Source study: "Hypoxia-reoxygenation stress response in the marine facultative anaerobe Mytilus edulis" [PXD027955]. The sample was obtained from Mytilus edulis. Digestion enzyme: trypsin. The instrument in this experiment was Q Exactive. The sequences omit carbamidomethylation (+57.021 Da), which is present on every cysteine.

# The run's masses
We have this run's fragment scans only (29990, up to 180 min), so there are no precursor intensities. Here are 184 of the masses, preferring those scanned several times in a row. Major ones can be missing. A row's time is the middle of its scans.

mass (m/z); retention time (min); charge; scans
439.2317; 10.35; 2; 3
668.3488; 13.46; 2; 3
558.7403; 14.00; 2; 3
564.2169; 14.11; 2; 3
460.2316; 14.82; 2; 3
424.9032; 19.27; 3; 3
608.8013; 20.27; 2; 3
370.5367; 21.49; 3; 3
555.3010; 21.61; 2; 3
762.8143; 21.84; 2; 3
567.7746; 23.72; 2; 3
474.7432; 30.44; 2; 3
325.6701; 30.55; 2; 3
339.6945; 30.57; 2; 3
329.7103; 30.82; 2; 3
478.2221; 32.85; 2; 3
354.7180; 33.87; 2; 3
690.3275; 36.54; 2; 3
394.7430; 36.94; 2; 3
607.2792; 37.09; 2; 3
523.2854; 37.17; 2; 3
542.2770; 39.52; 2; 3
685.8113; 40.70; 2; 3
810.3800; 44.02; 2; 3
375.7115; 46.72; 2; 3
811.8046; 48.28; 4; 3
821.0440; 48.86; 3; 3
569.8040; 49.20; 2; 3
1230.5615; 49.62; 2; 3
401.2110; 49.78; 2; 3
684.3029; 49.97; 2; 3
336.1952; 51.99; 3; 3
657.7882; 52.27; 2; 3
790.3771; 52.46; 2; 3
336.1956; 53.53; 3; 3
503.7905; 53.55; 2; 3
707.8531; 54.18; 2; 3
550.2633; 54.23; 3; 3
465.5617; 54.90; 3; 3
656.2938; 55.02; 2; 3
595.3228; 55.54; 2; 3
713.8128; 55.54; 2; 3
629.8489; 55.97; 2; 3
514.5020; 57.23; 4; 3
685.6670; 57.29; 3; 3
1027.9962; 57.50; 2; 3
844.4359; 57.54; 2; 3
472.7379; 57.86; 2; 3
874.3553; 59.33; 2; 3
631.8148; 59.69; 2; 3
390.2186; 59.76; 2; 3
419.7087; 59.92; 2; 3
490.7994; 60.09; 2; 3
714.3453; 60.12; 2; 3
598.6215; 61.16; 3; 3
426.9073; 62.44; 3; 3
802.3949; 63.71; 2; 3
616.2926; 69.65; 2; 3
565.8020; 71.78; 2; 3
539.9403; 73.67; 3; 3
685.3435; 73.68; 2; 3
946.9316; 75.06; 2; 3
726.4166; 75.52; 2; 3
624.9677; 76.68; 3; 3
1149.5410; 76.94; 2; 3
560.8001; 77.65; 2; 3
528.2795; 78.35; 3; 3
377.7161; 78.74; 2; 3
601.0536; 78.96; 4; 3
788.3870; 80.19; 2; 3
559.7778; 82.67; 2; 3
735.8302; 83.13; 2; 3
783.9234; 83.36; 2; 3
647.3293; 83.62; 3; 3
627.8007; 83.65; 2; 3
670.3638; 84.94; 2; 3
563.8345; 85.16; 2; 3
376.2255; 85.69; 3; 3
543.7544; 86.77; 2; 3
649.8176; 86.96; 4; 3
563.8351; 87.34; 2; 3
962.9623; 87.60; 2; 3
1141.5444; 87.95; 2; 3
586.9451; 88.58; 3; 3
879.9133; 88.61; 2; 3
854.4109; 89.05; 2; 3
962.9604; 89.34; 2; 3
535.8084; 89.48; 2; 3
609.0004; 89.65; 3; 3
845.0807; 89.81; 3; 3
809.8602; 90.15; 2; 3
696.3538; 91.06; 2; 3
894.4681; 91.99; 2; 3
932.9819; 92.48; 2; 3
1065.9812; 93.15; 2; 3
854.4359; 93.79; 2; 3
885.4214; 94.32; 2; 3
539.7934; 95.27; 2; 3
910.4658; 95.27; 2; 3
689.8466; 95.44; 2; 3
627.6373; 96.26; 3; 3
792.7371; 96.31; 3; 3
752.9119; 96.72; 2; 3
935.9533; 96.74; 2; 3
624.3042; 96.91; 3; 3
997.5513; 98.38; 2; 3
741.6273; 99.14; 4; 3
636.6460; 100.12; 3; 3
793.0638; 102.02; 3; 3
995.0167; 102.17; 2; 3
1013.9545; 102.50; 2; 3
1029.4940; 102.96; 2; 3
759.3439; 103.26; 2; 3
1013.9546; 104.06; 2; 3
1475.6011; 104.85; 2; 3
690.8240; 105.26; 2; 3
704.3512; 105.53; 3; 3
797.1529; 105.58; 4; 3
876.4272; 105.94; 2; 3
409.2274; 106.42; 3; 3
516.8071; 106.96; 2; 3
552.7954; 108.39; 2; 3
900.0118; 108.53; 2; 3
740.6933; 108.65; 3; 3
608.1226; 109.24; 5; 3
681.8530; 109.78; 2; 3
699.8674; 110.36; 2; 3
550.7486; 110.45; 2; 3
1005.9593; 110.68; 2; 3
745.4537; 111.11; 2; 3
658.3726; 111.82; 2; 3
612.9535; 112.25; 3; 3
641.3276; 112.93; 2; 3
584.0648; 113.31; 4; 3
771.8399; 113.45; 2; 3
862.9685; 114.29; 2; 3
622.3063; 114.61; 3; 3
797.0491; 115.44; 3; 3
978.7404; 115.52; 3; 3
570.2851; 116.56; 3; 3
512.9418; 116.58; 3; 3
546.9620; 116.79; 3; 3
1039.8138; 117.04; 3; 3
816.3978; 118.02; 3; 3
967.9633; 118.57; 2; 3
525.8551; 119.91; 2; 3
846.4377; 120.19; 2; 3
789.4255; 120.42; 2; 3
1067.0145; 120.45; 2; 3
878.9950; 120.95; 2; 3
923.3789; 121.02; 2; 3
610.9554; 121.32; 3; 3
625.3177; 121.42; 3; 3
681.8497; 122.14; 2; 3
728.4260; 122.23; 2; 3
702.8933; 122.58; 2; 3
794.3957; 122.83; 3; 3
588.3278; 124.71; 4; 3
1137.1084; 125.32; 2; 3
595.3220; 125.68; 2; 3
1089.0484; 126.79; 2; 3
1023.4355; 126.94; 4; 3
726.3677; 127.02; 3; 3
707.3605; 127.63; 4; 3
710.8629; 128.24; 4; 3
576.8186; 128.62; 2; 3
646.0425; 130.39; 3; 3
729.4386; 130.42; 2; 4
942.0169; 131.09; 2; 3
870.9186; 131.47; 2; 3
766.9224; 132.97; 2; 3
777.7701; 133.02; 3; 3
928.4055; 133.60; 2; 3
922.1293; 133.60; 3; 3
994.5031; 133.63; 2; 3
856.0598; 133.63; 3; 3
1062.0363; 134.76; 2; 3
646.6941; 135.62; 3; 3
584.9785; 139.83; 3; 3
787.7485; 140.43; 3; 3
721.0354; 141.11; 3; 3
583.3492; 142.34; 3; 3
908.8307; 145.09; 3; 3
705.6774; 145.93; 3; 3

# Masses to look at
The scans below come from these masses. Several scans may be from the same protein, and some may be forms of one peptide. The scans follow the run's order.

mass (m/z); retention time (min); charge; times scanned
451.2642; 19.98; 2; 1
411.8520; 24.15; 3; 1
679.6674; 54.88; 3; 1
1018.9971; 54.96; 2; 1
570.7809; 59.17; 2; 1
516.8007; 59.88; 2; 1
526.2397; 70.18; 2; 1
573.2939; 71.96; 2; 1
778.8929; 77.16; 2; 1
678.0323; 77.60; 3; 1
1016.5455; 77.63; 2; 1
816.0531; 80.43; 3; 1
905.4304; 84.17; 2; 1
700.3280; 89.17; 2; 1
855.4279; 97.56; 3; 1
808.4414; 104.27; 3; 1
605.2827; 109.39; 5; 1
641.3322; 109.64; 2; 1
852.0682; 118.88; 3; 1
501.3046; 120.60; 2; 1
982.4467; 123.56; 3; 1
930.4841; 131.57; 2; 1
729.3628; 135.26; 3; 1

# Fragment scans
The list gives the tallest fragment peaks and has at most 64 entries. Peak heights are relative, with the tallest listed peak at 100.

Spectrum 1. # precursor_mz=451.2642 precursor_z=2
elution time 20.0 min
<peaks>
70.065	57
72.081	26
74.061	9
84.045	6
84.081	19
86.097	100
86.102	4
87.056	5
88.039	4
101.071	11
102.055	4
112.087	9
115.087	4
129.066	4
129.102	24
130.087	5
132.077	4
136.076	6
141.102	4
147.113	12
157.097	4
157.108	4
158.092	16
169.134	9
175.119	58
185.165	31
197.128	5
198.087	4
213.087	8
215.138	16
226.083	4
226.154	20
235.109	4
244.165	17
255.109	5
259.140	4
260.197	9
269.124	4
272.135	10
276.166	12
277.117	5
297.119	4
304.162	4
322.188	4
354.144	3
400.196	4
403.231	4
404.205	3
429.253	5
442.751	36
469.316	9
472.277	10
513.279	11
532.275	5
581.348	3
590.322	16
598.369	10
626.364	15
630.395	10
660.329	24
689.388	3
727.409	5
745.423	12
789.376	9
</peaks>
Peptide call: RDQLLTR
Confidence in the match: 0.99
Fragment annotation: 175.12 y_1, 276.17 y_2, 630.40 y_5, 745.42 y_6, 272.14 b_2, 400.20 b_3, 513.28 b_4, 626.36 b_5, 727.41 b_6, 157.11 y_1-H2O, 158.09 y_1-NH3, 259.14 y_2-NH3, 255.11 b_2-NH3, 598.37 a_5, 442.75 prec-NH3^2, 74.06 T immonium, 84.05 Q-NH3 immonium, 86.10 L/I immonium, 88.04 D immonium, 101.07 Q immonium, 112.09 R-NH3 immonium

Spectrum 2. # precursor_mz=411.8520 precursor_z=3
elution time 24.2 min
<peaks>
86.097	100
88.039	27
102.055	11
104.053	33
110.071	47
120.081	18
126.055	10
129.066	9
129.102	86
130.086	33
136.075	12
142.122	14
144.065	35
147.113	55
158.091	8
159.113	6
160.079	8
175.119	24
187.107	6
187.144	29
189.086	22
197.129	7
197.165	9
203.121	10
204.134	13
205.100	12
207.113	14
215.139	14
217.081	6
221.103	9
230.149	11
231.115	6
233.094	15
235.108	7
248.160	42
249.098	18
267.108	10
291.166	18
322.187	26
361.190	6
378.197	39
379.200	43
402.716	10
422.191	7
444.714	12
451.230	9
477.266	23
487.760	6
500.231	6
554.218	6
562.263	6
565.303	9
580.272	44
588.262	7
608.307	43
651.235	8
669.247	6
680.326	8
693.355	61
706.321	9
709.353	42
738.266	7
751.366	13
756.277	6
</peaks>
Peptide call: DTEHADSVMTK
Confidence in the match: 0.99
Fragment annotation: 147.11 y_1, 248.16 y_2, 379.20 y_3, 565.30 y_5, 680.33 y_6, 751.37 y_7, 444.71 y_8^2, 217.08 b_2, 554.22 b_5, 669.25 b_6, 756.28 b_7, 129.10 y_1-H2O, 130.09 y_1-NH3, 230.15 y_2-H2O, 361.19 y_3-H2O, 500.23 y_9-H2O^2, 651.24 b_6-H2O, 738.27 b_7-H2O, 88.04 a_1, 189.09 a_2, 102.06 E immonium, 104.05 M immonium, 110.07 H immonium

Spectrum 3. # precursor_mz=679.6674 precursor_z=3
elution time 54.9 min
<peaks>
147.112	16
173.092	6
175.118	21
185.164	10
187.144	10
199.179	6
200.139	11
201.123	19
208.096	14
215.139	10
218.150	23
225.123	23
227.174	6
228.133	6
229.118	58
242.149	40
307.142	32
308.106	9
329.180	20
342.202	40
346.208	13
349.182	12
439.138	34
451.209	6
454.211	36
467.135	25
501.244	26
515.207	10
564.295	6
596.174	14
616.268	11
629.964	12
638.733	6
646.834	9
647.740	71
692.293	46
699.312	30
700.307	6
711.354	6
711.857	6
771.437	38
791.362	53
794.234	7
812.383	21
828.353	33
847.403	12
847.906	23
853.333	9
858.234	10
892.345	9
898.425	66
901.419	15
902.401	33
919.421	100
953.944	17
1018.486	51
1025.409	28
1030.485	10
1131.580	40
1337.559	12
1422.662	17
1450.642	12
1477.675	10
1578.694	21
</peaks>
Peptide call: LQTASDESYRDPTNLQAK
Confidence in the match: 0.99
Fragment annotation: 147.11 y_1, 218.15 y_2, 346.21 y_3, 771.44 y_7, 646.83 y_11^2, 711.35 y_12^2, 812.38 y_14^2, 847.91 y_15^2, 898.43 y_16^2, 242.15 b_2, 1578.69 b_14, 200.14 y_2-H2O, 201.12 y_2-NH3, 329.18 y_3-NH3, 953.94 y_17-NH3^2, 225.12 b_2-NH3, 901.42 b_16-H2O^2, 711.86 y_12^2 13C
Probable second peptide in the scan: VELVQVNNDSSR, charge 2, m/z 680.35; its peaks: 175.12 y_1, 229.12 b_2, 342.20 b_3, 349.18 y_3, 692.29 y_6, 791.36 y_7, 919.42 y_8, 1018.49 y_9, 1131.58 y_10

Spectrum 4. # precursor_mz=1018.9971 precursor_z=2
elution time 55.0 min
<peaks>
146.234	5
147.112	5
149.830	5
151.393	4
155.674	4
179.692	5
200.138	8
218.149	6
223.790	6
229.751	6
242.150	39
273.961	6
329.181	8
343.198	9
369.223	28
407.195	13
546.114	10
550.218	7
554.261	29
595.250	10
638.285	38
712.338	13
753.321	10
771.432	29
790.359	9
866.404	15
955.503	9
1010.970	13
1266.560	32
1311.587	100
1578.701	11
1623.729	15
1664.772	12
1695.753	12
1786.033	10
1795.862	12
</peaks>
The same neutral mass as scan 3, at another charge and at about the same time. The peaks in common include that scan's b_2, b_14, y_1, y_2 and y_7.
Peptide call: LQTASDESYRDPTNLQAK
Confidence in the match: 0.90
Fragment annotation: 147.11 y_1, 218.15 y_2, 771.43 y_7, 1623.73 y_14, 1795.86 y_16, 242.15 b_2, 343.20 b_3, 1266.56 b_11, 1578.70 b_14, 200.14 y_2-H2O, 329.18 y_3-NH3

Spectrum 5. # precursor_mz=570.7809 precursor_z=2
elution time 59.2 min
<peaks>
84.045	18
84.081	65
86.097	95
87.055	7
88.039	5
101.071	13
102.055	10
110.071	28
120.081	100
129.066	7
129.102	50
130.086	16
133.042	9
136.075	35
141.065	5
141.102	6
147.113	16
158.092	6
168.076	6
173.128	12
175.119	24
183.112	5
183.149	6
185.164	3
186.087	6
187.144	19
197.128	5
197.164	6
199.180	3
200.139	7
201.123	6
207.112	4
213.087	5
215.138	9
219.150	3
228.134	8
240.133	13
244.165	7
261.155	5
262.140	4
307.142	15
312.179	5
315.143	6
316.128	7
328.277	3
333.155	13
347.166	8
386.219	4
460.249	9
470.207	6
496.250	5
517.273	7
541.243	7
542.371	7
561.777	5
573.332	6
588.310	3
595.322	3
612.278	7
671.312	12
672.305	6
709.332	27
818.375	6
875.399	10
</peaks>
Peptide call: QGFVPAAYCK
Confidence in the match: 0.99
Fragment annotation: 147.11 y_1, 307.14 y_2, 470.21 y_3, 541.24 y_4, 612.28 y_5, 709.33 y_6, 186.09 b_2, 333.16 b_3, 129.10 y_1-H2O, 130.09 y_1-NH3, 168.08 b_2-H2O, 315.14 b_3-H2O, 316.13 b_3-NH3, 101.07 a_1, 158.09 a_2, 561.78 prec-H2O^2, 240.13 int. PAA, 84.05 Q-NH3 immonium, 84.08 K-NH3 immonium, 120.08 F immonium, 133.04 C(cam) immonium, 136.08 Y immonium

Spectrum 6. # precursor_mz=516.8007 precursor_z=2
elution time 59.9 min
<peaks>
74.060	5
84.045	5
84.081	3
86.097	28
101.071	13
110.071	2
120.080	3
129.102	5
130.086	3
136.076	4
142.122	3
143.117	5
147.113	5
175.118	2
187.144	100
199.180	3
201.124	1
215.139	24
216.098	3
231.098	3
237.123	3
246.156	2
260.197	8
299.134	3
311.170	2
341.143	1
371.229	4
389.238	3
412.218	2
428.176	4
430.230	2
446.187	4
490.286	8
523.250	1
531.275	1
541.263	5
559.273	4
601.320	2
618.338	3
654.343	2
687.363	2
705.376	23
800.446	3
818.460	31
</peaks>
Peptide call: TLLSQTELK
Confidence in the match: 0.99
Fragment annotation: 147.11 y_1, 260.20 y_2, 389.24 y_3, 490.29 y_4, 618.34 y_5, 705.38 y_6, 818.46 y_7, 215.14 b_2, 129.10 y_1-H2O, 130.09 y_1-NH3, 371.23 y_3-H2O, 601.32 y_5-NH3, 687.36 y_6-H2O, 800.45 y_7-H2O, 74.06 a_1, 187.14 a_2, 201.12 int. LS, 216.10 int. SQ, 231.10 int. TE, 430.23 int. LSQT, 446.19 int. SQTE, 84.05 E-H2O immonium, 84.08 K-NH3 immonium, 86.10 L/I immonium, 101.07 Q immonium

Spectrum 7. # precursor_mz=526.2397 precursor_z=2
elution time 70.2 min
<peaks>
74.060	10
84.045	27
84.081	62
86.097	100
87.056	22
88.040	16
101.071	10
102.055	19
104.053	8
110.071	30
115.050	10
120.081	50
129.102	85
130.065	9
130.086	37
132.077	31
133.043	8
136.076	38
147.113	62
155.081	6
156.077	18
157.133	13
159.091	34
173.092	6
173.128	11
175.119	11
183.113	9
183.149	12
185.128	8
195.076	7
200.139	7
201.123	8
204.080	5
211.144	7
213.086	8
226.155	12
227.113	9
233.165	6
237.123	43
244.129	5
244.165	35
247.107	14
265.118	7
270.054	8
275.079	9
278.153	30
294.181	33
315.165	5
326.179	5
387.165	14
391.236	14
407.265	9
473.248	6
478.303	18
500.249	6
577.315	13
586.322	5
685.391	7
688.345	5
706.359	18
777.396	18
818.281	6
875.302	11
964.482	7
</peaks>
Peptide call: NCAEWLMK
Confidence in the match: 0.99
Fragment annotation: 147.11 y_1, 278.15 y_2, 391.24 y_3, 577.32 y_4, 706.36 y_5, 777.40 y_6, 275.08 b_2, 129.10 y_1-H2O, 130.09 y_1-NH3, 688.35 y_5-H2O, 87.06 a_1, 387.17 int. AEW, 500.25 int. AEWL, 84.05 E-H2O immonium, 84.08 K-NH3 immonium, 86.10 L/I immonium, 102.06 E immonium, 104.05 M immonium, 133.04 C(cam) immonium, 159.09 W immonium

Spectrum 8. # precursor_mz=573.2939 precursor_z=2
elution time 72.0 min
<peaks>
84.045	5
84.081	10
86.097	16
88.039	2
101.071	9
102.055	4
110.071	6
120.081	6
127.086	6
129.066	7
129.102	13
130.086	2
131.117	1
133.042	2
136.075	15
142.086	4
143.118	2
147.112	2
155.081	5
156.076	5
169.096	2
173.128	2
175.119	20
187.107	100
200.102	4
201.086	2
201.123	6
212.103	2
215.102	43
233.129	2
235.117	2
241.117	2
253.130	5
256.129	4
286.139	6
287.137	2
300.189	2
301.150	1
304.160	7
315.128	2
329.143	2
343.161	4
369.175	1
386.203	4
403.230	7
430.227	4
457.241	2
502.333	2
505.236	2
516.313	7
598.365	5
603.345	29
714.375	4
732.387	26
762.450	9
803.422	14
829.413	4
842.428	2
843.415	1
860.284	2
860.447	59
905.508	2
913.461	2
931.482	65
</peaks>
Peptide call: DVAGAESLVER
Confidence in the match: 0.99
Fragment annotation: 175.12 y_1, 304.16 y_2, 403.23 y_3, 516.31 y_4, 603.35 y_5, 732.39 y_6, 803.42 y_7, 860.45 y_8, 931.48 y_9, 215.10 b_2, 286.14 b_3, 343.16 b_4, 842.43 b_9, 287.14 y_2-NH3, 386.20 y_3-NH3, 714.38 y_6-H2O, 843.42 y_8-NH3, 457.24 y_9-H2O^2, 88.04 a_1, 187.11 a_2, 101.07 int. AG-CO, 129.07 int. AG, 173.13 int. SL-CO, 200.10 int. AGA, 201.09 int. AE, 201.12 int. SL, 300.19 int. SLV, 329.14 int. AGAE, 84.05 E-H2O immonium, 86.10 L/I immonium, 102.06 E immonium

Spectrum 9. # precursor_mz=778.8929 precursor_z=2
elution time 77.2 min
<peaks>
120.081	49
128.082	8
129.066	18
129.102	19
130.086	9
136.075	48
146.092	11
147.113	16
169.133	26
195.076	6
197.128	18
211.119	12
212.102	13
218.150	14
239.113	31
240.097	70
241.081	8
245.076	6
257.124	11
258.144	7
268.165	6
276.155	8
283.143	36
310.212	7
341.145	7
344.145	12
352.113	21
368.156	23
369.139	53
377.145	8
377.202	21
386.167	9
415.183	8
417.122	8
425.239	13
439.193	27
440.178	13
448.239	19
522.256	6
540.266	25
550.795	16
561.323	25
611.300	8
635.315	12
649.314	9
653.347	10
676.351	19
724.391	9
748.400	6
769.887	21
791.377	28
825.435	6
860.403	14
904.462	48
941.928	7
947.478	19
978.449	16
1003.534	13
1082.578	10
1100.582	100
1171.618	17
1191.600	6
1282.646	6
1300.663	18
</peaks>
Peptide call: QQEAPVIDDLATEK
Confidence in the match: 0.99
Fragment annotation: 147.11 y_1, 276.16 y_2, 377.20 y_3, 448.24 y_4, 561.32 y_5, 676.35 y_6, 791.38 y_7, 904.46 y_8, 1003.53 y_9, 1100.58 y_10, 550.80 y_10^2, 1171.62 y_11, 1300.66 y_12, 257.12 b_2, 386.17 b_3, 129.10 y_1-H2O, 130.09 y_1-NH3, 258.14 y_2-H2O, 1082.58 y_10-H2O, 1282.65 y_12-H2O, 239.11 b_2-H2O, 240.10 b_2-NH3, 368.16 b_3-H2O, 369.14 b_3-NH3, 439.19 b_4-H2O, 440.18 b_4-NH3, 635.32 b_6-H2O, 748.40 b_7-H2O, 978.45 b_9-H2O, 769.89 prec-H2O^2, 169.13 int. PV-CO, 197.13 int. PV, 268.17 int. APV, 310.21 int. PVI, 344.15 int. IDD, 415.18 int. DDLA, 425.24 int. PVID, 540.27 int. PVIDD, 653.35 int. PVIDDL

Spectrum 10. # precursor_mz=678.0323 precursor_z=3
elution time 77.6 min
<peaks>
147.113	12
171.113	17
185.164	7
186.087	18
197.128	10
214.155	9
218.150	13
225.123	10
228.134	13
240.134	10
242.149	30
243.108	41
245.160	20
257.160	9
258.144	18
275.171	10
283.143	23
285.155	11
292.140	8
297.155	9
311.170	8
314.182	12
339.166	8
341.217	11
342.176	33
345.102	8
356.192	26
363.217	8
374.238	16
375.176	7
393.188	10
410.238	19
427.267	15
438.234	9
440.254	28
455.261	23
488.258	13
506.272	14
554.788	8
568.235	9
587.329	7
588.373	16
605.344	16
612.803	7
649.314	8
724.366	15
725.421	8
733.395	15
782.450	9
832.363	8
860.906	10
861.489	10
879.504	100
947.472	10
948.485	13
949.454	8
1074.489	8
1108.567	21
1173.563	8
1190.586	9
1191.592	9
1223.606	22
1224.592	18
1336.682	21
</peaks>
Peptide call: IGGQVIQLDGGDPGHTIVQK
Confidence in the match: 0.99
Fragment annotation: 147.11 y_1, 275.17 y_2, 374.24 y_3, 588.37 y_5, 725.42 y_6, 363.22 y_6^2, 782.45 y_7, 879.50 y_8, 440.25 y_8^2, 1108.57 y_11, 554.79 y_11^2, 1223.61 y_12, 1336.68 y_13, 171.11 b_2, 228.13 b_3, 356.19 b_4, 455.26 b_5, 257.16 y_2-H2O, 258.14 y_2-NH3, 861.49 y_8-H2O, 724.37 y_14-NH3^2, 339.17 b_4-NH3, 438.23 b_5-NH3, 427.27 a_5, 186.09 int. GQ, 214.16 int. IQ-CO, 242.15 int. IQ, 243.11 int. GGQ, 285.16 int. GQV, 292.14 int. PGH, 341.22 int. QVI, 342.18 int. GGQV, 345.10 int. DGGD, 393.19 int. PGHT, 506.27 int. PGHTI

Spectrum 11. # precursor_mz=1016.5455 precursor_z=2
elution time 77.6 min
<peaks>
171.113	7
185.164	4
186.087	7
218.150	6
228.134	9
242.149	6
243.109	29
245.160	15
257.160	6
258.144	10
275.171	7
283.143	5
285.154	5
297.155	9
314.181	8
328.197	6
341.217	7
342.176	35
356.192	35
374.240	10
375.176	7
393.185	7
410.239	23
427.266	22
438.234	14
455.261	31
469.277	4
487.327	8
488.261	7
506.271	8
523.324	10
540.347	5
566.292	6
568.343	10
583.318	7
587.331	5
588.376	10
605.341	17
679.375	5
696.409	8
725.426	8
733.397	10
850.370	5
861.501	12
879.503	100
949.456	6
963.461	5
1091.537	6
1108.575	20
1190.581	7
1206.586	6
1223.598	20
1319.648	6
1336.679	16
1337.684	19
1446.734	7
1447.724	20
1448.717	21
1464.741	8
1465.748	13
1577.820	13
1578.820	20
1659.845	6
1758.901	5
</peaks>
Same neutral mass as scan 10, at another charge and at about the same time. Shared peaks include that scan's y_2, y_3, y_5, y_6, y_8, y_11, y_12 and y_13.
Peptide call: IGGQVIQLDGGDPGHTIVQK
Confidence in the match: 0.99
Fragment annotation: 275.17 y_2, 374.24 y_3, 487.33 y_4, 588.38 y_5, 725.43 y_6, 879.50 y_8, 1108.58 y_11, 1223.60 y_12, 1336.68 y_13, 1464.74 y_14, 1577.82 y_15, 171.11 b_2, 228.13 b_3, 356.19 b_4, 455.26 b_5, 568.34 b_6, 696.41 b_7, 257.16 y_2-H2O, 258.14 y_2-NH3, 861.50 y_8-H2O, 1091.54 y_11-NH3, 1206.59 y_12-NH3, 1319.65 y_13-NH3, 1446.73 y_14-H2O, 1447.72 y_14-NH3, 438.23 b_5-NH3, 679.38 b_7-NH3, 328.20 a_4, 427.27 a_5, 540.35 a_6, 186.09 int. GQ, 242.15 int. IQ, 243.11 int. GGQ, 285.15 int. GQV, 341.22 int. QVI, 342.18 int. GGQV, 393.19 int. PGHT, 469.28 int. QVIQ, 506.27 int. PGHTI, 605.34 int. PGHTIV, 1337.68 y_13 13C, 1448.72 y_14-NH3 13C, 1465.75 y_14 13C, 1578.82 y_15 13C

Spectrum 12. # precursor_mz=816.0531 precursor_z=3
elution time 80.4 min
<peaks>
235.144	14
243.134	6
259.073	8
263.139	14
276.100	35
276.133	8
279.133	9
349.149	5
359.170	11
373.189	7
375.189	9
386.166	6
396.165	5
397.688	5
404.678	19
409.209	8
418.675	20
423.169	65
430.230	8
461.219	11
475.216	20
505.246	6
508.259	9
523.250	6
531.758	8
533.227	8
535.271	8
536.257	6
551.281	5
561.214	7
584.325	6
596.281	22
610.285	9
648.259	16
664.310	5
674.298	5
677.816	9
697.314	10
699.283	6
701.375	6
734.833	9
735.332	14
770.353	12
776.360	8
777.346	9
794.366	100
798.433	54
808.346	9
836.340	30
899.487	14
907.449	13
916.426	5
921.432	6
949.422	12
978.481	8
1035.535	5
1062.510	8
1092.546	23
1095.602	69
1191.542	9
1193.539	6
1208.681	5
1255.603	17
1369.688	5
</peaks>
Peptide call: FQGHDNHILEYNALPSSNFDK
Confidence in the match: 0.99
Fragment annotation: 409.21 y_3, 523.25 y_4, 610.29 y_5, 697.31 y_6, 794.37 y_7, 397.69 y_7^2, 907.45 y_8, 978.48 y_9, 1255.60 y_11, 276.13 b_2, 699.28 b_6, 836.34 b_7, 418.68 b_7^2, 949.42 b_8, 475.22 b_8^2, 1062.51 b_9, 531.76 b_9^2, 1191.54 b_10, 596.28 b_10^2, 677.82 b_11^2, 734.83 b_12^2, 770.35 b_13^2, 505.25 y_4-H2O, 776.36 y_7-H2O, 777.35 y_7-NH3, 808.35 a_7, 921.43 a_8, 243.13 int. LE, 349.15 int. YNA, 386.17 int. PSSN, 648.26 int. PSSNFD, 735.33 b_12^2 13C

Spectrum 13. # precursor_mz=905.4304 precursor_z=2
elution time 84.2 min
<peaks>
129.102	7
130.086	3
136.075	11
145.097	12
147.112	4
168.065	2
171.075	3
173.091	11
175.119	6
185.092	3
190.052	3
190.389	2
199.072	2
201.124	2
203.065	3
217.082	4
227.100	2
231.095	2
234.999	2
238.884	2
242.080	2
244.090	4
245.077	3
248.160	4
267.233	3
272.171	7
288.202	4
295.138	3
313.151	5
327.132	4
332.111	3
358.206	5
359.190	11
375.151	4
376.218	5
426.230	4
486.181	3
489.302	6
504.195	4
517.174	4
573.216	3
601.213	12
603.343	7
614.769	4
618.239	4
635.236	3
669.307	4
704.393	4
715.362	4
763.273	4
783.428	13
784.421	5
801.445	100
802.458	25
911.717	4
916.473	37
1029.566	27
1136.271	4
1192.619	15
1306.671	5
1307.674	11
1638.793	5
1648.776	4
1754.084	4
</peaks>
Peptide call: TASDENYLDPTNLQTK
Confidence in the match: 0.99
Fragment annotation: 147.11 y_1, 248.16 y_2, 376.22 y_3, 489.30 y_4, 603.34 y_5, 704.39 y_6, 801.45 y_7, 916.47 y_8, 1029.57 y_9, 1192.62 y_10, 1306.67 y_11, 173.09 b_2, 375.15 b_4, 504.20 b_5, 618.24 b_6, 129.10 y_1-H2O, 130.09 y_1-NH3, 358.21 y_3-H2O, 359.19 y_3-NH3, 783.43 y_7-H2O, 784.42 y_7-NH3, 486.18 b_5-H2O, 601.21 b_6-NH3, 145.10 a_2, 203.07 int. SD, 217.08 int. DE-CO, 244.09 int. EN, 245.08 int. DE, 295.14 int. PTN-H2O, 313.15 int. PTN, 332.11 int. SDE, 136.08 Y immonium

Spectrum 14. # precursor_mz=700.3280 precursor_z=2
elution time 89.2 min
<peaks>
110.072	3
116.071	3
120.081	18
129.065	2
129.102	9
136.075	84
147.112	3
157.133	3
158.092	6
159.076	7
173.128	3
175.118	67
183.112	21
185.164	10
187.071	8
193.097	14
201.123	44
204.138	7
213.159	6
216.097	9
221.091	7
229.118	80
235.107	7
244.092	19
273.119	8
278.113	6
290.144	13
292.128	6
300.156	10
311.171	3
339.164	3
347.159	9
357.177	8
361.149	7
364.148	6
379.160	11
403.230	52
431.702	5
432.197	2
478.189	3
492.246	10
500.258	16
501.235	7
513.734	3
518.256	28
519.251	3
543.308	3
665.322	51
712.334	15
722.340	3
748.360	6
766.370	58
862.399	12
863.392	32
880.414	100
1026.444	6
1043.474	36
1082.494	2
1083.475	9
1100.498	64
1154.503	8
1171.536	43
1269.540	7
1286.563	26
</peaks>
Peptide call: LDAGYNTFDIDR
Confidence in the match: 0.99
Fragment annotation: 175.12 y_1, 290.14 y_2, 403.23 y_3, 518.26 y_4, 665.32 y_5, 766.37 y_6, 880.41 y_7, 1043.47 y_8, 1100.50 y_9, 1171.54 y_10, 1286.56 y_11, 229.12 b_2, 300.16 b_3, 357.18 b_4, 158.09 y_1-NH3, 273.12 y_2-NH3, 748.36 y_6-H2O, 862.40 y_7-H2O, 863.39 y_7-NH3, 431.70 y_7-H2O^2, 432.20 y_7-NH3^2, 1026.44 y_8-NH3, 513.73 y_8-NH3^2, 1082.49 y_9-H2O, 1083.48 y_9-NH3, 1154.50 y_10-NH3, 1269.54 y_11-NH3, 339.16 b_4-H2O, 201.12 a_2, 129.07 int. AG, 159.08 int. DA-CO, 187.07 int. DA, 193.10 int. GY-CO, 216.10 int. NT, 221.09 int. GY, 244.09 int. DAG, 278.11 int. YN, 292.13 int. AGY, 361.15 int. YNT-H2O, 364.15 int. TFD, 379.16 int. YNT, 478.19 int. NTFD, 120.08 F immonium, 136.08 Y immonium

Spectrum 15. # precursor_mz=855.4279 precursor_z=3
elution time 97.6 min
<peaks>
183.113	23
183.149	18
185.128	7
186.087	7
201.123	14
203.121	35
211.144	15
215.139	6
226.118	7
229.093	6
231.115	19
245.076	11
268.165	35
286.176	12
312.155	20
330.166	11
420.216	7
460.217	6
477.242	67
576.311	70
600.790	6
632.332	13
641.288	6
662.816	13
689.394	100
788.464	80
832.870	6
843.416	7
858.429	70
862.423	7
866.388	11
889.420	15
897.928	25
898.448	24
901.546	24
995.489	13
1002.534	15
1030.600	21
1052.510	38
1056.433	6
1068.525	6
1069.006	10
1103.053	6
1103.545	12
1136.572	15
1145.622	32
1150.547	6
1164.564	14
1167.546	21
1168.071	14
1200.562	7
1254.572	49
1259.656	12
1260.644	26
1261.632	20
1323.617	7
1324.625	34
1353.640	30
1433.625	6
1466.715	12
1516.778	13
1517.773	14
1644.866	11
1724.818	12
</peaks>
Peptide call: VTEVNNLAEQLVSDGHPEENTIR
Confidence in the match: 0.99
Fragment annotation: 632.33 y_5, 858.43 y_7, 995.49 y_8, 1052.51 y_9, 1167.55 y_10, 1254.57 y_11, 1353.64 y_12, 1466.72 y_13, 862.42 y_15^2, 897.93 y_16^2, 1068.53 y_19^2, 201.12 b_2, 330.17 b_3, 889.42 y_16-NH3^2, 183.11 b_2-H2O, 312.16 b_3-H2O

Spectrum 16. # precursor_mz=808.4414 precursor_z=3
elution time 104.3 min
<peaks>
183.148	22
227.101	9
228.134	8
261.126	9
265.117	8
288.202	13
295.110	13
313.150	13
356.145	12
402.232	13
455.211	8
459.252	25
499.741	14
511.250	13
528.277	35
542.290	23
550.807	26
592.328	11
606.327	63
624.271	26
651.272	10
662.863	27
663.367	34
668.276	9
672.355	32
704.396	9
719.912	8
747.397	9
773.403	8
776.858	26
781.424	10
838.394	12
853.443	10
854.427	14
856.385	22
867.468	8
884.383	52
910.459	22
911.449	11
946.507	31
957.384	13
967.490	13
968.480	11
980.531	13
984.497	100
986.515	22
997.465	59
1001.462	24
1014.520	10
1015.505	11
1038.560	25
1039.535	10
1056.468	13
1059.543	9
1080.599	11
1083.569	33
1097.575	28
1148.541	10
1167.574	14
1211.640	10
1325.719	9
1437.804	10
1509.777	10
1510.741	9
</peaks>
Peptide call: KGIEYLIEHQLLPNTPEEVAK as its M+2 isotope
Confidence in the match: 0.90
Fragment annotation: 672.36 y_6, 773.40 y_7, 984.50 y_9, 1097.58 y_10, 704.40 b_6, 946.51 b_8, 1083.57 b_9, 542.29 b_9^2, 1211.64 b_10, 606.33 b_10^2, 662.86 b_11^2, 1437.80 b_12, 313.15 int. PNT, 356.15 int. PEE, 455.21 int. PEEV, 663.37 b_11^2 13C

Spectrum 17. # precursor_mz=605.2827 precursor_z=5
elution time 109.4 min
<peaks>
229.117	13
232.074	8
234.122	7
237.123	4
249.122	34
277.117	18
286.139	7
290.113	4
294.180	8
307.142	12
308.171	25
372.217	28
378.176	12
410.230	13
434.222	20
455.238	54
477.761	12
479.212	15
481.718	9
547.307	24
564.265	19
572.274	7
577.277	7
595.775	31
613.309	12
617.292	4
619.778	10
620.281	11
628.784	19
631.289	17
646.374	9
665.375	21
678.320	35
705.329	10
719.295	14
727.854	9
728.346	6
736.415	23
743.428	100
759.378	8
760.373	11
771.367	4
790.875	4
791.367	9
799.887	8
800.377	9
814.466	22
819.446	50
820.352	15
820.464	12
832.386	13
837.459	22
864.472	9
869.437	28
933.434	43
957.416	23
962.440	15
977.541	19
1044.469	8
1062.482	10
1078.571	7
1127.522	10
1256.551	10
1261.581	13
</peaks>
Peptide call: KHEAFFSDLDAYGSVVEGLHDQAQACK
Confidence in the match: 0.90
Fragment annotation: 307.14 y_2, 378.18 y_3, 577.28 y_5, 705.33 y_6, 820.35 y_7, 957.42 y_8, 479.21 y_8^2, 1127.52 y_10, 564.27 y_10^2, 1256.55 y_11, 628.78 y_11^2, 678.32 y_12^2, 727.85 y_13^2, 771.37 y_14^2, 799.89 y_15^2, 613.31 b_5, 760.37 b_6, 962.44 b_8, 481.72 b_8^2, 595.78 b_10^2, 1261.58 b_11, 631.29 b_11^2, 290.11 y_2-NH3, 619.78 y_11-H2O^2, 620.28 y_11-NH3^2, 790.88 y_15-H2O^2, 791.37 y_15-NH3^2, 286.14 int. VEG, 308.17 int. GLH

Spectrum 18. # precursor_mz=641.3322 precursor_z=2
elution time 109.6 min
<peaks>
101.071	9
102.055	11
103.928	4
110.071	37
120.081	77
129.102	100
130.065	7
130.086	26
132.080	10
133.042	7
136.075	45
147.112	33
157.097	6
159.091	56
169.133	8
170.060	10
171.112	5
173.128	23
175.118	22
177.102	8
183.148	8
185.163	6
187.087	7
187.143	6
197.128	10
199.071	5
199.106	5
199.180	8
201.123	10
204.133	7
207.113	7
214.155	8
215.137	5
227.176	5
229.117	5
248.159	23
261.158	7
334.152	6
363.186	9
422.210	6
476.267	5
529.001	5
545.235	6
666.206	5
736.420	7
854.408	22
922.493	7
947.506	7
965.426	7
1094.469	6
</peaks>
Peptide call: DDKWFLLDTK as its M+1 isotope
Confidence in the match: 0.99
Fragment annotation: 147.11 y_1, 248.16 y_2, 363.19 y_3, 476.27 y_4, 736.42 y_6, 922.49 y_7, 545.24 b_4, 129.10 y_1-H2O, 130.09 y_1-NH3, 120.08 F immonium, 159.09 W immonium

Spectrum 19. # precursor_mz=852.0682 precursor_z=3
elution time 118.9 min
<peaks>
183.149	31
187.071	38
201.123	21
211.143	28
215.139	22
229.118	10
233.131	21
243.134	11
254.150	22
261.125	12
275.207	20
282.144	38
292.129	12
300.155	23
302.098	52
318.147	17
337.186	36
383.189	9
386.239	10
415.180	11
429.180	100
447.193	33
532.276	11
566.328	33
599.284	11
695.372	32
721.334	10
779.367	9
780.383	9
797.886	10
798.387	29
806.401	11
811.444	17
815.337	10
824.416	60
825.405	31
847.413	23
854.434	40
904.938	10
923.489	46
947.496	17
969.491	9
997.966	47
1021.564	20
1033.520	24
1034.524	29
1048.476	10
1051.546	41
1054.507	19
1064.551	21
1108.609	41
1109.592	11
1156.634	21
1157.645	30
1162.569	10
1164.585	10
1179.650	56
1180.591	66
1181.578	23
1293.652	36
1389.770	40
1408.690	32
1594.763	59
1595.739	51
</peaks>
Peptide call: EGIM(ox)IGEDVGEDLEQVEEYQKK
Confidence in the match: 0.99
Fragment annotation: 275.21 y_2, 566.33 y_4, 695.37 y_5, 824.42 y_6, 923.49 y_7, 1051.55 y_8, 1180.59 y_9, 1293.65 y_10, 1408.69 y_11, 1594.76 y_13, 797.89 y_13^2, 847.41 y_14^2, 904.94 y_15^2, 997.97 y_17^2, 1054.51 y_18^2, 187.07 b_2, 300.16 b_3, 447.19 b_4, 386.24 y_3-NH3, 806.40 y_6-H2O, 1033.52 y_8-H2O, 1034.52 y_8-NH3, 1162.57 y_9-H2O, 282.14 b_3-H2O, 429.18 b_4-H2O, 599.28 b_6-H2O, 201.12 int. DL-CO, 215.14 int. LE-CO, 229.12 int. DL, 233.13 int. IM(ox)-CO, 243.13 int. LE, 261.13 int. IM(ox), 292.13 int. YQ, 302.10 int. GED, 318.15 int. GIM(ox), 415.18 int. IGED

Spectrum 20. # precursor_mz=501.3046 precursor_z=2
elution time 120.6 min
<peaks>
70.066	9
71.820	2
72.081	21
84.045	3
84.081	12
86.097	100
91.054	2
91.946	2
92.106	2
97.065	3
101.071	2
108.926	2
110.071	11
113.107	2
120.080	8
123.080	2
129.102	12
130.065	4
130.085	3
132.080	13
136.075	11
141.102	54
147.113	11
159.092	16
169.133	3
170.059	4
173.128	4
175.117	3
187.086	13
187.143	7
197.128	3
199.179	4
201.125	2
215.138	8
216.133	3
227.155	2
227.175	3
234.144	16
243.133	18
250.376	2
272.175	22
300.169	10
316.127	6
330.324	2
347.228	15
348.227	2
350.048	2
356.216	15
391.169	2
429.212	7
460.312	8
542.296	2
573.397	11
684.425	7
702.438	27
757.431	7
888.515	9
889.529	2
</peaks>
Peptide call: LWELLLSK
Confidence in the match: 0.99
Fragment annotation: 147.11 y_1, 234.14 y_2, 347.23 y_3, 460.31 y_4, 573.40 y_5, 702.44 y_6, 888.52 y_7, 300.17 b_2, 429.21 b_3, 542.30 b_4, 129.10 y_1-H2O, 130.09 y_1-NH3, 216.13 y_2-H2O, 684.43 y_6-H2O, 272.18 a_2, 173.13 int. LS-CO, 199.18 int. LL-CO, 201.13 int. LS, 215.14 int. EL-CO, 227.18 int. LL, 243.13 int. EL, 316.13 int. WE, 356.22 int. ELL, 84.05 E-H2O immonium, 84.08 K-NH3 immonium, 86.10 L/I immonium, 159.09 W immonium

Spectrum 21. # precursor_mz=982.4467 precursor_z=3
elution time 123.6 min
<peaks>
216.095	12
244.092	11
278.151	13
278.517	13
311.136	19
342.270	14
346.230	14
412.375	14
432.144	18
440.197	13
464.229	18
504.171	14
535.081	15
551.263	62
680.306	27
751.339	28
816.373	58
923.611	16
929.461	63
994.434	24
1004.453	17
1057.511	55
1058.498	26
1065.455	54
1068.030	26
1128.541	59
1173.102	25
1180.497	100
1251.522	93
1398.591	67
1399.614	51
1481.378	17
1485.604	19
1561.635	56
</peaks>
Peptide call: KQDLEDSLQAQQYFADANEAESWMK
Confidence in the match: 0.99
Fragment annotation: 278.15 y_2, 464.23 y_3, 551.26 y_4, 680.31 y_5, 751.34 y_6, 994.43 y_8, 1065.46 y_9, 1180.50 y_10, 1251.52 y_11, 1398.59 y_12, 1561.64 y_13, 816.37 b_7, 929.46 b_8, 1057.51 b_9, 1128.54 b_10, 216.10 int. QD-CO, 244.09 int. QD, 311.14 int. YF

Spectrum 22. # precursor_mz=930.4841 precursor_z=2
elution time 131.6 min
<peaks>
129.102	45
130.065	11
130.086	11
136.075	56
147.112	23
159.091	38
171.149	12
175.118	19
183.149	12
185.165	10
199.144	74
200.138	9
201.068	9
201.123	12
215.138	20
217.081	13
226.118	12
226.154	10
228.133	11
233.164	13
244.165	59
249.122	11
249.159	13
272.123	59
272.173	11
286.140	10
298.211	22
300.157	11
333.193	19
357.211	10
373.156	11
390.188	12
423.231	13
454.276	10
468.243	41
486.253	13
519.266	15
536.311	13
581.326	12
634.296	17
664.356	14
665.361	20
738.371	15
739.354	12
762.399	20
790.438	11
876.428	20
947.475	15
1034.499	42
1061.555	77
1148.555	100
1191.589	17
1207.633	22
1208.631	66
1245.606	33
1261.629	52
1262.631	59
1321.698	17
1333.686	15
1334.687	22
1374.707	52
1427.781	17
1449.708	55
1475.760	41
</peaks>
Peptide call: GDVLTLLNSANKDWWK
Confidence in the match: 0.99
Fragment annotation: 147.11 y_1, 333.19 y_2, 519.27 y_3, 634.30 y_4, 762.40 y_5, 876.43 y_6, 947.48 y_7, 1034.50 y_8, 1148.56 y_9, 1261.63 y_10, 1374.71 y_11, 1475.76 y_12, 738.37 y_12^2, 272.12 b_3, 486.25 b_5, 129.10 y_1-H2O, 130.09 y_1-NH3, 468.24 b_5-H2O, 581.33 b_6-H2O, 159.09 W immonium, 1262.63 y_10 13C

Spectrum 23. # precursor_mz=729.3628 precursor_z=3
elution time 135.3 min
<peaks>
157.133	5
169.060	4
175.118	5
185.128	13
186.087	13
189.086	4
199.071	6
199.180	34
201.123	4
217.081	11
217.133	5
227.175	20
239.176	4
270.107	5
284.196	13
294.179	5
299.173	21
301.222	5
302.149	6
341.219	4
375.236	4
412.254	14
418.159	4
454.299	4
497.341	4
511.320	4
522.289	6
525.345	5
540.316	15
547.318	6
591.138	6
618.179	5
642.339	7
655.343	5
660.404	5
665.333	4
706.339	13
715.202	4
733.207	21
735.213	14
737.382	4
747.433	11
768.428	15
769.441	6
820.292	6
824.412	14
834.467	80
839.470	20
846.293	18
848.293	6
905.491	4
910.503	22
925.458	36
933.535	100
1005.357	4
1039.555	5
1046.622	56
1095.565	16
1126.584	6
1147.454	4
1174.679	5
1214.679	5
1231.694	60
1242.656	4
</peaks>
Peptide call: IAVVAM(ox)DGSEASEAALDFFVK
Confidence in the match: 0.90
Fragment annotation: 540.32 y_4, 655.34 y_5, 768.43 y_6, 839.47 y_7, 910.50 y_8, 1039.56 y_9, 1126.58 y_10, 185.13 b_2, 284.20 b_3, 454.30 b_5, 375.24 y_3-H2O, 925.46 b_10-CH4SO, 157.13 a_2

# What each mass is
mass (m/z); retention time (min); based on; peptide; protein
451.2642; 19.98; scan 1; RDQLLTR; SPTA (A0A8S3VJJ1)
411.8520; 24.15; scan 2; DTEHADSVMTK; SPTA (A0A8S3VJJ1)
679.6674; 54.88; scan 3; LQTASDESYRDPTNLQAK; SPTA (A0A8S3VJJ1)
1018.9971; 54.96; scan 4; LQTASDESYRDPTNLQAK; SPTA (A0A8S3VJJ1)
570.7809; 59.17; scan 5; QGFVPAAYCK; SPTA (A0A8S3VJJ1)
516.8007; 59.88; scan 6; TLLSQTELK; SPTA (A0A8S3VJJ1)
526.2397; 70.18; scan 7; NCAEWLMK; ATPeF0S (A0A8S3UGF6)
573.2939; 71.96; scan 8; DVAGAESLVER; SPTA (A0A8S3VJJ1)
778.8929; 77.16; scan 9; QQEAPVIDDLATEK; SPTA (A0A8S3VJJ1)
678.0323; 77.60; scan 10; IGGQVIQLDGGDPGHTIVQK; UspA domain-containing protein (A0A8S3TFG0)
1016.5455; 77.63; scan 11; IGGQVIQLDGGDPGHTIVQK; UspA domain-containing protein (A0A8S3TFG0)
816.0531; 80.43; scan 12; FQGHDNHILEYNALPSSNFDK; ATPeF0S (A0A8S3UGF6)
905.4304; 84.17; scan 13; TASDENYLDPTNLQTK; SPTA (A0A8S3VJJ1)
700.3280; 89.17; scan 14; LDAGYNTFDIDR; ATPeF0S (A0A8S3UGF6)
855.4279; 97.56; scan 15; VTEVNNLAEQLVSDGHPEENTIR; SPTA (A0A8S3VJJ1)
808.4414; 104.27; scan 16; KGIEYLIEHQLLPNTPEEVAK as its M+2 isotope; CYTH (A0A8S3RV55)
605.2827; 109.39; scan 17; KHEAFFSDLDAYGSVVEGLHDQAQACK; SPTA (A0A8S3VJJ1)
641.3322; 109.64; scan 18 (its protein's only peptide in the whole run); DDKWFLLDTK as its M+1 isotope; Ubiquitin carboxyl-terminal hydrolase (A0A8S3S3K4) (rests on one peptide)
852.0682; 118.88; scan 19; EGIM(ox)IGEDVGEDLEQVEEYQKK; SPTA (A0A8S3VJJ1)
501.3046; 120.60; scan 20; LWELLLSK; SPTA (A0A8S3VJJ1)
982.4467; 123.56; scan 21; KQDLEDSLQAQQYFADANEAESWMK; SPTA (A0A8S3VJJ1)
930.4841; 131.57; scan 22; GDVLTLLNSANKDWWK; SPTA (A0A8S3VJJ1)
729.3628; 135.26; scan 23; IAVVAM(ox)DGSEASEAALDFFVK; UspA domain-containing protein (A0A8S3TFG0)

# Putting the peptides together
- Scans 1, 2, 3, 4, 5, 6, 8, 9, 13, 15, 17, 19, 20, 21 and 22: 14 peptides of SPTA (MEDL_68691, A0A8S3VJJ1). These scans cover residues 98-115, 164-171, 239-261, 426-436, 509-519, 582-588, 629-644, 696-704, 917-941, 965-1005, 1025-1040, 1047-1056 and 1124-1145 of its 1787 residues.
- Scans 7, 12 and 14: 3 peptides of ATPeF0S (MEDL_53671, A0A8S3UGF6). These scans cover residues 61-72, 81-88 and 95-115 of its 230 residues.
- Scans 10, 11 and 23: 2 peptides of UspA domain-containing protein (MEDL_44976, A0A8S3TFG0). These scans cover residues 12-32 and 94-113 of its 233 residues.